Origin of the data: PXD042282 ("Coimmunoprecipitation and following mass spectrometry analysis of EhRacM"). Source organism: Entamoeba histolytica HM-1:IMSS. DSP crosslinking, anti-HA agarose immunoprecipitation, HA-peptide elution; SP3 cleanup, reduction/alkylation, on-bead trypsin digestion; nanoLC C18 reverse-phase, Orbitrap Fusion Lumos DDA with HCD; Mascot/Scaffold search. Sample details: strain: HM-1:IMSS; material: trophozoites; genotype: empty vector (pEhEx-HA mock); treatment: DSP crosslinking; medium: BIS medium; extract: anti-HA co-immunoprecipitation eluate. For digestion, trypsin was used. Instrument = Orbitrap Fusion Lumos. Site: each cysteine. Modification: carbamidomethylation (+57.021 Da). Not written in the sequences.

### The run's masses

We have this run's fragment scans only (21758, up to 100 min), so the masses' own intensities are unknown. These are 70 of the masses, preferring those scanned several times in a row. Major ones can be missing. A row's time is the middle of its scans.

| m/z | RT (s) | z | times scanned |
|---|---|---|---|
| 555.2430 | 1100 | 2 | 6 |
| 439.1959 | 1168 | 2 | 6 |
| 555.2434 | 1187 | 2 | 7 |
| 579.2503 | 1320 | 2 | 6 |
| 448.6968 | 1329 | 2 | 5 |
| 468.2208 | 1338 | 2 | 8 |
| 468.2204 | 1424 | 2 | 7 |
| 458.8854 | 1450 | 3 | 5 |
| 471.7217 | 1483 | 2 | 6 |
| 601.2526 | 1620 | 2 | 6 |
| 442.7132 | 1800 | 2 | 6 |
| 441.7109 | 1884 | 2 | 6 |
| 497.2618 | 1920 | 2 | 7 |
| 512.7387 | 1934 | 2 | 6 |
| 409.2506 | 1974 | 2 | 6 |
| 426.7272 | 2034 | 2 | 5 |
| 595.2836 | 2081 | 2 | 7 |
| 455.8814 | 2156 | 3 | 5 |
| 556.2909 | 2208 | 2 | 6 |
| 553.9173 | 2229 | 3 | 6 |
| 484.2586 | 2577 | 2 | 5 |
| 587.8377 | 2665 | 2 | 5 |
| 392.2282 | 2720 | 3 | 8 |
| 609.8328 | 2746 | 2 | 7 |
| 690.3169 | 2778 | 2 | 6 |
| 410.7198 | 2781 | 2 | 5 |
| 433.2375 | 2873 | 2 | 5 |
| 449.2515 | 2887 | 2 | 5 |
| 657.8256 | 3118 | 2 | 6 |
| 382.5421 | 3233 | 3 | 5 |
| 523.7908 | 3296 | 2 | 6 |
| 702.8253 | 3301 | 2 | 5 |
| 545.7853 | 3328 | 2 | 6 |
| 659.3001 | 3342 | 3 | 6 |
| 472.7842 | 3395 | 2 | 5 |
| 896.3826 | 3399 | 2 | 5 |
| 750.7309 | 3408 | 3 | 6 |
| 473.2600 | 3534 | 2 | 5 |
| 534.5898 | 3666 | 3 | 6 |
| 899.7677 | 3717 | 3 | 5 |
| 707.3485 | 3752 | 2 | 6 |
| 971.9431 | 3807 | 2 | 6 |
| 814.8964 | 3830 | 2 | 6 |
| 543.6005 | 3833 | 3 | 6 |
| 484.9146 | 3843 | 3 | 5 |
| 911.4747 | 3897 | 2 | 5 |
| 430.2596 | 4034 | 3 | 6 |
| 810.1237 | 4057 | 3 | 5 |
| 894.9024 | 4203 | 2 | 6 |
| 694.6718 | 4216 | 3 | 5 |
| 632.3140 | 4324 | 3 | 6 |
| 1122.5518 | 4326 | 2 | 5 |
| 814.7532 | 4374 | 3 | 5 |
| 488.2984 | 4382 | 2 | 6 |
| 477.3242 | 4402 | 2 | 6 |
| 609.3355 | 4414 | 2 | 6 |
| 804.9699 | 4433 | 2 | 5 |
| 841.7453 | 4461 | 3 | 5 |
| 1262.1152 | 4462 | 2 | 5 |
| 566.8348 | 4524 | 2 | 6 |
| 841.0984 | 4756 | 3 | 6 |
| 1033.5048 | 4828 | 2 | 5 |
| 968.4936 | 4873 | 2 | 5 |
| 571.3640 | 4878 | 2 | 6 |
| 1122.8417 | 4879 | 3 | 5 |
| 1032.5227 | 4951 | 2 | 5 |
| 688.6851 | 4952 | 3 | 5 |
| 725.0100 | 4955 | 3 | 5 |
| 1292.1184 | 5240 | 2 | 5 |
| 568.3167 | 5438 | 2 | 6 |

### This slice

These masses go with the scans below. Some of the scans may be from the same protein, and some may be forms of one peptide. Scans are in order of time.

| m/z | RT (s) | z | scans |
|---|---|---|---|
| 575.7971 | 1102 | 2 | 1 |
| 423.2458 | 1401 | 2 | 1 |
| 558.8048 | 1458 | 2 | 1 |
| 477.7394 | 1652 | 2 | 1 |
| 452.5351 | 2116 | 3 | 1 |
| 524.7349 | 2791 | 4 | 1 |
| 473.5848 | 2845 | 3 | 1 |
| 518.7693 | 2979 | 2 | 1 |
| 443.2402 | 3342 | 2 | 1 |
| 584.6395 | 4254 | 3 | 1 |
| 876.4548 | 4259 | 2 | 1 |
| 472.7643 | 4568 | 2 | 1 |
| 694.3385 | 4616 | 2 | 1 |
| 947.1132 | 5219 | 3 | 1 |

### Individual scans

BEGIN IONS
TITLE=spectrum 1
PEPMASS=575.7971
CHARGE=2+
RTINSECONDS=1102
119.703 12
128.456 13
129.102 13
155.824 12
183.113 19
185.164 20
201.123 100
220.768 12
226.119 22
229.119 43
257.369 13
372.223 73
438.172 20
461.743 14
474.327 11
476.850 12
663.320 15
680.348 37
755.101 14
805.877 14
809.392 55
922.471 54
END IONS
Annotation:
372.223  y3 +PQK
680.348  y6 +NGH
809.392  y7 +E
922.471  y8 +I
461.743  y8 2+
229.119  b2 +EV
129.102  y1-H2O
663.320  y6-NH3
201.123  a2
226.119  internal-PQ
438.172  internal-ENGH
Leading candidate: EVIENGHPQK, 0.90
Source protein: Sulfotransferase (EHI_092490, C4LV11)

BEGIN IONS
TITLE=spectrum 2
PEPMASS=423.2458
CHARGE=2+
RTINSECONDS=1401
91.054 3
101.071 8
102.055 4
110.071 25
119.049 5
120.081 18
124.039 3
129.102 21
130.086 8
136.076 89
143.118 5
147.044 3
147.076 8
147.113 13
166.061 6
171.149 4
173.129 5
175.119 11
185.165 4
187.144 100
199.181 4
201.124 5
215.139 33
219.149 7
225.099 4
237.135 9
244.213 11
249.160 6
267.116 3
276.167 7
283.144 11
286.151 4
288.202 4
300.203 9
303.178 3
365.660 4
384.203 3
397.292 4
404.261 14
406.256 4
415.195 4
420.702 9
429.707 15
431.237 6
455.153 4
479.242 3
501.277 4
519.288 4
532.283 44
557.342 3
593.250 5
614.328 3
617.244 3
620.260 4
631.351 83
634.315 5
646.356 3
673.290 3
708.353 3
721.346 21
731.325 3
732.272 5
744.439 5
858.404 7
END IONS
Annotation:
175.119  y1 +R
303.178  y2 +Q
431.237  y3 +Q
532.283  y4 +T
631.351  y5 +V
744.439  y6 +L
215.139  b2 +TL
286.151  y2-NH3
614.328  y5-NH3
187.144  a2
101.071  imm Q
Leading candidate: TLVTQQR, 0.99
Source protein: Ras-GAP domain-containing protein (EHI_185440, B1N493)
Probably co-isolated: YFVHSDDTRK, charge 3, m/z 423.21; its peaks: y1 147.113, y3 404.261, y4 519.288, y5 634.315, y6 721.346, y7 858.404

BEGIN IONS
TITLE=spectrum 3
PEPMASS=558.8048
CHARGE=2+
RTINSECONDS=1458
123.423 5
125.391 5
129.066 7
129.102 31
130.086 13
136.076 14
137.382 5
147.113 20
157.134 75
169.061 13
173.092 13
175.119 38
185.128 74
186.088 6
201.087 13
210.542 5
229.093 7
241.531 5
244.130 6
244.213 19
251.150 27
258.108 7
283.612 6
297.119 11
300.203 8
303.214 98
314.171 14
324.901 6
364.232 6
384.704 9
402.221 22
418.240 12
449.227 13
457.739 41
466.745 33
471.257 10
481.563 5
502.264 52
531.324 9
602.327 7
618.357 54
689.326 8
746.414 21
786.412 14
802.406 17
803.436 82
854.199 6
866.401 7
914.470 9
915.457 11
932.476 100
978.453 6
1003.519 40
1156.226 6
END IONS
Annotation:
175.119  y1 +R
303.214  y2 +K
418.240  y3 +D
531.324  y4 +L
618.357  y5 +S
746.414  y6 +Q
803.436  y7 +G
402.221  y7 2+
932.476  y8 +E
466.745  y8 2+
1003.519  y9 +A
502.264  y9 2+
185.128  b2 +LA
314.171  b3 +E
786.412  y7-NH3
914.470  y8-H2O
915.457  y8-NH3
457.739  y8-H2O 2+
157.134  a2
173.092  internal-AE-CO
186.088  internal-GQ
201.087  internal-AE
244.130  internal-DK
258.108  internal-AEG
Leading candidate: LAEGQSLDKR, 0.99
Source protein: GOLD domain-containing protein (EHI_138080, C4LZG8)

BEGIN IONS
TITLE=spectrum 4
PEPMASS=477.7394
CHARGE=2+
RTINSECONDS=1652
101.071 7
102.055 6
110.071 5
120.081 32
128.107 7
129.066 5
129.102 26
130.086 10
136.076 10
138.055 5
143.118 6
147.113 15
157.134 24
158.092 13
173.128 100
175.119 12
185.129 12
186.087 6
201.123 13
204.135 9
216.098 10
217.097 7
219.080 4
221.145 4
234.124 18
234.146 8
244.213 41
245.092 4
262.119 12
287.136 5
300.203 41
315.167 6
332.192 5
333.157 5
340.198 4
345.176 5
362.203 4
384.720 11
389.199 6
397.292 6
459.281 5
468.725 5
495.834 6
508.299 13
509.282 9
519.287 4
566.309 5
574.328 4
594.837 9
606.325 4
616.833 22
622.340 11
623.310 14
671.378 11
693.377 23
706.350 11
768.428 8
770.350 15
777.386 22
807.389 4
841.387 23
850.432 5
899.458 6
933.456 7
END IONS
Annotation:
147.113  y1 +K
234.146  y2 +S
362.203  y3 +Q
623.310  y5 +NF
770.350  y6 +M[Oxidation]
841.387  y7 +A
185.129  b2 +IA
129.102  y1-H2O
130.086  y1-NH3
345.176  y3-NH3
706.350  y6-CH4SO
777.386  y7-CH4SO
157.134  a2
101.071  imm Q
120.081  imm F
Leading candidate: IAM[Oxidation]NFQSK, 0.99
Source protein: Ras-GAP domain-containing protein (EHI_185440, B1N493)
Probably co-isolated: NFANPHVR, charge 2, m/z 477.75; its peaks: y1 175.119, b2 262.119, b3 333.157, y4 508.299, y5 622.340, y6 693.377

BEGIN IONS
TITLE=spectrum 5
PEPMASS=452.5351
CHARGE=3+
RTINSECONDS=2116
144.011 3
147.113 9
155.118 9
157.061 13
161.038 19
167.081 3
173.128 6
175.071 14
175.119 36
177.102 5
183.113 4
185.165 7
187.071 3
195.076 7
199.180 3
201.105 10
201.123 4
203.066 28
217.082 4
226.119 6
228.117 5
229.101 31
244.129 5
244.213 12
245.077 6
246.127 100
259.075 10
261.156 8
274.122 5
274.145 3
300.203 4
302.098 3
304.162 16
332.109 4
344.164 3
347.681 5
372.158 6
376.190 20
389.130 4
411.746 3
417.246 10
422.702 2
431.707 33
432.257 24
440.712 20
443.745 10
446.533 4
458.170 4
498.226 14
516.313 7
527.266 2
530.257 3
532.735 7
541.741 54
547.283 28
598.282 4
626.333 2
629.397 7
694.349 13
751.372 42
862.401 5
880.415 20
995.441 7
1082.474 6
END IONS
Annotation:
175.119  y1 +R
304.162  y2 +E
432.257  y3 +K
547.283  y4 +D
274.145  y4 2+
694.349  y5 +F
347.681  y5 2+
751.372  y6 +G
376.190  y6 2+
880.415  y7 +E
440.712  y7 2+
995.441  y8 +D
498.226  y8 2+
1082.474  y9 +S
541.741  y9 2+
598.282  y10 2+ +I
274.122  b2 +CI
530.257  y4-NH3
862.401  y7-H2O
431.707  y7-H2O 2+
532.735  y9-H2O 2+
458.170  b4-H2O
246.127  a2
446.533  p-H2O 3+
173.128  internal-IS-CO
175.071  internal-SD-CO
183.113  internal-IS-H2O
187.071  internal-EG
201.123  internal-IS
203.066  internal-SD
217.082  internal-DE-CO
244.129  internal-DK
245.077  internal-DE
302.098  internal-DEG
332.109  internal-SDE
389.130  internal-SDEG
Leading candidate: CISDEGFDKER, 0.99
Source protein: GOLD domain-containing protein (EHI_138080, C4LZG8)

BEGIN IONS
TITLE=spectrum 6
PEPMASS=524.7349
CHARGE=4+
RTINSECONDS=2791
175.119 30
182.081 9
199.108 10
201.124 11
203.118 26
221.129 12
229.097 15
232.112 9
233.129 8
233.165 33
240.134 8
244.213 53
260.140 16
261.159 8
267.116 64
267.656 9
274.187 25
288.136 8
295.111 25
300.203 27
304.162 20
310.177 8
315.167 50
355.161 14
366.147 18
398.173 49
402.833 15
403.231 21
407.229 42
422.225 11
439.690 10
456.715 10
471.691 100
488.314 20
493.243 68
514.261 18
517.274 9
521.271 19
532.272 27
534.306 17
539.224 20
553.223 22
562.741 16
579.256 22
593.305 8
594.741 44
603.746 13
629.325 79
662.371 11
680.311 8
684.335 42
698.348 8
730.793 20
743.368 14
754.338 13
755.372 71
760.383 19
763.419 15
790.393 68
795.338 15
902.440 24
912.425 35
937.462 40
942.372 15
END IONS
Annotation:
175.119  y1 +R
274.187  y2 +V
403.231  y3 +E
532.272  y4 +E
629.325  y5 +P
315.167  y5 2+
743.368  y6 +N
422.225  b3 +RQH
680.311  b5 +EE
795.338  b6 +D
398.173  b6 2+
942.372  b7 +M[Oxidation]
471.691  b7 2+
553.223  b8 2+ +Y
603.746  b9 2+ +T
402.833  b9 3+
514.261  y4-H2O
594.741  b9-H2O 2+
Leading candidate: RQHEEDM[Oxidation]YTFNPEEVR, 0.99
Source protein: Sulfotransferase (EHI_092490, C4LV11)
Probably co-isolated: M[Oxidation]FAYNPYK, charge 2, m/z 525.24; its peaks: b2 295.111, y2 310.177, b3 366.147, y3 407.229, y4 521.271, y5 684.335, y6 755.372, y7 902.440

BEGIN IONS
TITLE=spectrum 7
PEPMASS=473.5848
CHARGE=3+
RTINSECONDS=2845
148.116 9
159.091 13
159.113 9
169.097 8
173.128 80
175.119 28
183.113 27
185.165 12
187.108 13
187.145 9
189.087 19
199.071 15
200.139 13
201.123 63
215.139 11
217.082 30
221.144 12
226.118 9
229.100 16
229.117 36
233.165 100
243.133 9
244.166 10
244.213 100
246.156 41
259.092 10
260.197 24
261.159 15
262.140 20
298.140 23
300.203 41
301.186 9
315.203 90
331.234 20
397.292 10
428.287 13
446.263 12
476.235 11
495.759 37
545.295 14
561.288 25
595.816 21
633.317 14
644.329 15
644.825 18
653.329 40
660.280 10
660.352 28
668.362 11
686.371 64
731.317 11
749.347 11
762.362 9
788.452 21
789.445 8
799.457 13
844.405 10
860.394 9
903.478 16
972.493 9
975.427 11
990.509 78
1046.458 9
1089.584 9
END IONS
Annotation:
260.197  y2 +LK
331.234  y3 +A
446.263  y4 +D
561.288  y5 +D
660.352  y6 +V
788.452  y7 +K
903.478  y8 +D
990.509  y9 +S
495.759  y9 2+
1089.584  y10 +V
545.295  y10 2+
595.816  y11 2+ +T
653.329  y12 2+ +D
229.117  b2 +ID
972.493  y9-H2O
644.329  y12-H2O 2+
201.123  a2
644.825  y12-H2O 2+ M+1
Leading candidate: IDTVSDKVDDALK, 0.99
Source protein: GOLD domain-containing protein (EHI_138080, C4LZG8)

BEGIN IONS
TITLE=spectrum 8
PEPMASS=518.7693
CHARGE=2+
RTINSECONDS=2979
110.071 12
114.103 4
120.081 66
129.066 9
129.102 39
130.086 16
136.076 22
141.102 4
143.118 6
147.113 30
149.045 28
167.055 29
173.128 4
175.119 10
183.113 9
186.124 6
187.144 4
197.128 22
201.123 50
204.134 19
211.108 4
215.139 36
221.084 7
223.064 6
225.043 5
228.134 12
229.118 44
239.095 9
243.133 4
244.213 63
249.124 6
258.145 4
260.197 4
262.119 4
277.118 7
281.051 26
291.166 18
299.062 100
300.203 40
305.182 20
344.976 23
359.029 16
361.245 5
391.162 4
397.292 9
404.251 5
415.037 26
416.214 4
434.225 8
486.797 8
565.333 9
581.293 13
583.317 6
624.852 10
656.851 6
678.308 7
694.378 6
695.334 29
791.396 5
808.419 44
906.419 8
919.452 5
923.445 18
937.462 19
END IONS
Annotation:
147.113  y1 +K
204.134  y2 +G
305.182  y3 +T
434.225  y4 +E
581.293  y5 +F
695.334  y6 +N
808.419  y7 +I
937.462  y8 +E
229.118  b2 +VE
129.102  y1-H2O
130.086  y1-NH3
186.124  y2-H2O
416.214  y4-H2O
678.308  y6-NH3
791.396  y7-NH3
919.452  y8-H2O
211.108  b2-H2O
201.123  a2
391.162  internal-NFE
120.081  imm F
Leading candidate: VEINFETGK, 0.99
Source protein: GOLD domain-containing protein (EHI_138080, C4LZG8)

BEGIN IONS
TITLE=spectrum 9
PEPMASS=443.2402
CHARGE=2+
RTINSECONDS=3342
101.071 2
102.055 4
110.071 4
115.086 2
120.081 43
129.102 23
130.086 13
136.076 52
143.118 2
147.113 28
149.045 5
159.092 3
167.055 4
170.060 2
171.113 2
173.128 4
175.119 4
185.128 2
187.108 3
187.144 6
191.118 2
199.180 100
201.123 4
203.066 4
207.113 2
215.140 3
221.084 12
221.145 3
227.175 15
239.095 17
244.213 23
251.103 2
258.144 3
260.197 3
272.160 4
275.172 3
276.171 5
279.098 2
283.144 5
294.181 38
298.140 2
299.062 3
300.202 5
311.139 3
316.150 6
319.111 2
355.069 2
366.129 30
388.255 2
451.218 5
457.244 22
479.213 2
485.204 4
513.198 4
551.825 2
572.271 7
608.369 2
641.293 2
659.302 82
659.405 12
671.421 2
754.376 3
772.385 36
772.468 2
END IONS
Annotation:
147.113  y1 +K
294.181  y2 +F
457.244  y3 +Y
572.271  y4 +D
659.302  y5 +S
772.385  y6 +I
227.175  b2 +II
129.102  y1-H2O
130.086  y1-NH3
276.171  y2-H2O
641.293  y5-H2O
754.376  y6-H2O
199.180  a2
173.128  internal-IS-CO
201.123  internal-IS
203.066  internal-SD
251.103  internal-DY-CO
279.098  internal-DY
283.144  internal-YF-CO
298.140  internal-ISD-H2O
311.139  internal-YF
316.150  internal-ISD
366.129  internal-SDY
479.213  internal-ISDY
513.198  internal-SDYF
120.081  imm F
136.076  imm Y
Leading candidate: IISDYFK, 0.99
Source protein: Ras-GAP domain-containing protein (EHI_185440, B1N493)

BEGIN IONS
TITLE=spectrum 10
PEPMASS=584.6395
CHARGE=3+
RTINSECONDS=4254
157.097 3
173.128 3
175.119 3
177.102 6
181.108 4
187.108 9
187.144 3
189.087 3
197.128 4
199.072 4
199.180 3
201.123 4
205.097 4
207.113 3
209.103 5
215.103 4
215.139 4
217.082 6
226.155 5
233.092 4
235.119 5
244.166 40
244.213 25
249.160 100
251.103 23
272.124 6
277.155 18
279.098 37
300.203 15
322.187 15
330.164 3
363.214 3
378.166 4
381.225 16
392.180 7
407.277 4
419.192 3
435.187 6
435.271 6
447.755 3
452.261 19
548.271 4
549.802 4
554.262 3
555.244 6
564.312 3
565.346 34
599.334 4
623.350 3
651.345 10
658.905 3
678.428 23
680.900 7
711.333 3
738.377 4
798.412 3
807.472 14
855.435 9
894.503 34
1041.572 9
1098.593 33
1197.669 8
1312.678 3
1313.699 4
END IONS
Annotation:
244.166  y2 +PK
381.225  y3 +H
452.261  y4 +A
565.346  y5 +I
678.428  y6 +I
807.472  y7 +E
894.503  y8 +S
447.755  y8 2+
1041.572  y9 +F
1098.593  y10 +G
549.802  y10 2+
1197.669  y11 +V
599.334  y11 2+
1312.678  y12 +D
738.377  y13 2+ +Y
277.155  b2 +YI
555.244  b4 +YD
711.333  b6 +VG
226.155  y2-H2O
363.214  y3-H2O
249.160  a2
157.097  internal-VG
177.102  internal-GF-CO
181.108  internal-AH-CO
187.108  internal-DV-CO
189.087  internal-SE-CO
199.072  internal-SE-H2O
205.097  internal-GF
209.103  internal-AH
215.103  internal-DV
217.082  internal-SE
235.119  internal-HP
251.103  internal-YD-CO
272.124  internal-DVG
279.098  internal-YD
322.187  internal-IAH
330.164  internal-SEI
378.166  internal-YDV
392.180  internal-IYD
419.192  internal-DVGF
435.187  internal-YDVG
435.271  internal-IIAH
Leading candidate: YIYDVGFSEIIAHPK, 0.99
Source protein: Sulfotransferase (EHI_092490, C4LV11)

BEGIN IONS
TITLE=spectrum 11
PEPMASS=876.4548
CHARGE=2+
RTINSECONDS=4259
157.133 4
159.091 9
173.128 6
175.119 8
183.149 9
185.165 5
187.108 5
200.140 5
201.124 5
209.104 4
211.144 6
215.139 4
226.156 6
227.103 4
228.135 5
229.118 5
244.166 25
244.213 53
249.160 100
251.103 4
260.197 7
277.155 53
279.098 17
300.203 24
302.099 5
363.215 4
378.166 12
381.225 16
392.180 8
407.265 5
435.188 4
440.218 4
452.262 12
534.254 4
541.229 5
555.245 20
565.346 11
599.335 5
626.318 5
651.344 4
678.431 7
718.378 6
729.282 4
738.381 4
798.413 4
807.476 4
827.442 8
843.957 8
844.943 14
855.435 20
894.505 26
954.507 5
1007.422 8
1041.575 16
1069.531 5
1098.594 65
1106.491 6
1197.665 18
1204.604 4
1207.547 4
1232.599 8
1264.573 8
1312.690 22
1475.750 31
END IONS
The same neutral mass as scan 10, in a different charge state and at about the same time. Recurring here: that scan's y7, y8, y9, y10, y11, y11 2+, y12 and y13 2+.
Annotation:
244.166  y2 +PK
381.225  y3 +H
452.262  y4 +A
565.346  y5 +I
678.431  y6 +I
807.476  y7 +E
894.505  y8 +S
1041.575  y9 +F
1098.594  y10 +G
1197.665  y11 +V
599.335  y11 2+
1312.690  y12 +D
1475.750  y13 +Y
738.381  y13 2+
277.155  b2 +YI
440.218  b3 +Y
555.245  b4 +D
226.156  y2-H2O
363.215  y3-H2O
249.160  a2
209.104  internal-AH
251.103  internal-YD-CO
279.098  internal-YD
378.166  internal-YDV
392.180  internal-IYD
435.188  internal-YDVG
Leading candidate: YIYDVGFSEIIAHPK, 0.99
Source protein: Sulfotransferase (EHI_092490, C4LV11)

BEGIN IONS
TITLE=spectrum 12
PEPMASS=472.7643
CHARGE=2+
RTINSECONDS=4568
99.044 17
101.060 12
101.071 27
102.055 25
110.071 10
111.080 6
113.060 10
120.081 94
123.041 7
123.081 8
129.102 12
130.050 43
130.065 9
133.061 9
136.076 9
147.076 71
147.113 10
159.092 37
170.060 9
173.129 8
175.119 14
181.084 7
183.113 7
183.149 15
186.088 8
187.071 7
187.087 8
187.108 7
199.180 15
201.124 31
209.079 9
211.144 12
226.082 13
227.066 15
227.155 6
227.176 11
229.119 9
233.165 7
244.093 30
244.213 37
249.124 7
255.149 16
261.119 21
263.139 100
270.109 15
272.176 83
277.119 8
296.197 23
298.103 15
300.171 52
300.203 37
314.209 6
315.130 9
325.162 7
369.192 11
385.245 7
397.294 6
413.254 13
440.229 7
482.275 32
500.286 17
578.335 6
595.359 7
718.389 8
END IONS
Annotation:
147.076  y1 +Q
261.119  y2 +N
300.171  b2 +WI
413.254  b3 +L
500.286  b4 +S
130.050  y1-NH3
244.093  y2-NH3
315.130  y3-NH3
482.275  b4-H2O
595.359  b5-H2O
272.176  a2
296.197  internal-ILS-H2O
314.209  internal-ILS
385.245  internal-LSIA
101.071  imm Q
159.092  imm W
Leading candidate: WILSIANQ, 0.99
Source protein: DUF4870 domain-containing protein (EHI_054480, C4M2H9)

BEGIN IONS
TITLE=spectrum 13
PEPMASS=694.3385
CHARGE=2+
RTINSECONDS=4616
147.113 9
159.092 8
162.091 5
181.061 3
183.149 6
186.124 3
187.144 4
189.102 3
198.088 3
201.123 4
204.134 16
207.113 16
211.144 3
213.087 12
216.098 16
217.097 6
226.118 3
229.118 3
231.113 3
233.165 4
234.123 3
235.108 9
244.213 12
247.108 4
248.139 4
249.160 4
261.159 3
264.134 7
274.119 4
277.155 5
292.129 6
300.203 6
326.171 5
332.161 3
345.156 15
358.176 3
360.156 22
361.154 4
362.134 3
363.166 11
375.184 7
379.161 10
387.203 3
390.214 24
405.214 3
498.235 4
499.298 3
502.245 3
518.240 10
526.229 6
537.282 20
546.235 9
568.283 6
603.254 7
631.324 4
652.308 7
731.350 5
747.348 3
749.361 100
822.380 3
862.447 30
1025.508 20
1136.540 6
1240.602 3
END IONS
Annotation:
147.113  y1 +K
204.134  y2 +G
390.214  y3 +W
537.282  y4 +F
652.308  y5 +D
749.361  y6 +P
375.184  y6 2+
862.447  y7 +L
1025.508  y8 +Y
1240.602  y10 +SQ
235.108  b2 +FS
363.166  b3 +Q
526.229  b4 +Y
186.124  y2-H2O
731.350  y6-H2O
1136.540  y9-NH3
568.283  y9-H2O 2+
217.097  b2-H2O
345.156  b3-H2O
207.113  a2
498.235  a4
183.149  internal-LP-CO
198.088  internal-SQ-H2O
211.144  internal-LP
213.087  internal-PD
216.098  internal-SQ
249.160  internal-YL-CO
264.134  internal-QY-CO
277.155  internal-YL
292.129  internal-QY
326.171  internal-LPD
360.156  internal-PDF
379.161  internal-SQY
405.214  internal-QYL
546.235  internal-PDFW
603.254  internal-PDFWG
159.092  imm W
Leading candidate: FSQYLPDFWGK, 0.99
Source protein: Sulfotransferase (EHI_092490, C4LV11)

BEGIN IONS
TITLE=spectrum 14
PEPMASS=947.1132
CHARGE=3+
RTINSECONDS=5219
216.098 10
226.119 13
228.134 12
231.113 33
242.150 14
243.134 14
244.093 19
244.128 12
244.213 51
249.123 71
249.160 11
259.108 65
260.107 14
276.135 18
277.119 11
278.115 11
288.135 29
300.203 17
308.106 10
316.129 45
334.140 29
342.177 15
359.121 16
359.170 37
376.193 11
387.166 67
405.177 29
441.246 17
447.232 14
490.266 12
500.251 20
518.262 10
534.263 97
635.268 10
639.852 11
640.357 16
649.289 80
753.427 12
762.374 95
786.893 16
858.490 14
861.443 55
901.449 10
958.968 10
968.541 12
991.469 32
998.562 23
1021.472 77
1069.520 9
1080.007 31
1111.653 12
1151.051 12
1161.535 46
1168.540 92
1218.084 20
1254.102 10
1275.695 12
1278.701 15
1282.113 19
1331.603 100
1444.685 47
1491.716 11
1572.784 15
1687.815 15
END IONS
Annotation:
376.193  y3 +NSR
447.232  y4 +A
534.263  y5 +S
649.289  y6 +D
762.374  y7 +I
861.443  y8 +V
1021.472  y9 +C
1168.540  y10 +F
1331.603  y11 +Y
1444.685  y12 +L
1572.784  y13 +K
786.893  y13 2+
1687.815  y14 +D
1080.007  y18 2+
1161.535  y19 2+ +Y
1218.084  y20 2+ +L
1282.113  y22 2+ +GA
277.119  b2 +EF
334.140  b3 +G
405.177  b4 +A
518.262  b5 +L
359.170  y3-NH3
259.108  b2-H2O
316.129  b3-H2O
387.166  b4-H2O
500.251  b5-H2O
249.123  a2
490.266  a5
216.098  internal-NE-CO
242.150  internal-GAL
244.093  internal-NE
244.128  internal-DK
260.107  internal-CV
276.135  internal-FGA
278.115  internal-YN
308.106  internal-FC
359.121  internal-NED
Leading candidate: EFGALYNEDLDKLYFCVIDSANSR, 0.99
Source protein: GOLD domain-containing protein (EHI_138080, C4LZG8)

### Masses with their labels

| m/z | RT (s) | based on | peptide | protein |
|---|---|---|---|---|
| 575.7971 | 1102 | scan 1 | EVIENGHPQK | Sulfotransferase (C4LV11) |
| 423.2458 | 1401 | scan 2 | TLVTQQR | Ras-GAP domain-containing protein (B1N493) |
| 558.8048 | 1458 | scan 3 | LAEGQSLDKR | GOLD domain-containing protein (C4LZG8) |
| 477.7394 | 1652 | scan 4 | IAM[Oxidation]NFQSK | Ras-GAP domain-containing protein (B1N493) |
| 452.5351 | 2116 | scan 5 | CISDEGFDKER | GOLD domain-containing protein (C4LZG8) |
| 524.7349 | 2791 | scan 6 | RQHEEDM[Oxidation]YTFNPEEVR | Sulfotransferase (C4LV11) |
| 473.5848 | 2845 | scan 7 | IDTVSDKVDDALK | GOLD domain-containing protein (C4LZG8) |
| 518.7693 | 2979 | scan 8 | VEINFETGK | GOLD domain-containing protein (C4LZG8) |
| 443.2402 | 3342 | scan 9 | IISDYFK | Ras-GAP domain-containing protein (B1N493) |
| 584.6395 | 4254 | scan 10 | YIYDVGFSEIIAHPK | Sulfotransferase (C4LV11) |
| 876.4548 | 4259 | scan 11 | YIYDVGFSEIIAHPK | Sulfotransferase (C4LV11) |
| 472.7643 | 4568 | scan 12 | WILSIANQ | DUF4870 domain-containing protein (C4M2H9) |
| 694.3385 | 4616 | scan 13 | FSQYLPDFWGK | Sulfotransferase (C4LV11) |
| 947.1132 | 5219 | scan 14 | EFGALYNEDLDKLYFCVIDSANSR | GOLD domain-containing protein (C4LZG8) |

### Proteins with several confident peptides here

- Scans 1, 6, 10, 11 and 13: 4 peptides of Sulfotransferase (EHI_092490, C4LV11). These scans cover residues 358-372, 396-405, 410-425 and 435-445 of its 449 residues.
- Scans 2, 4 and 9: 3 peptides of Ras-GAP domain-containing protein (EHI_185440, B1N493). These scans cover residues 33-39, 49-55 and 130-137 of its 162 residues.
- Scans 3, 5, 7, 8 and 14: 5 peptides of GOLD domain-containing protein (EHI_138080, C4LZG8). These scans cover residues 25-35, 42-51, 80-103, 110-118 and 129-141 of its 203 residues.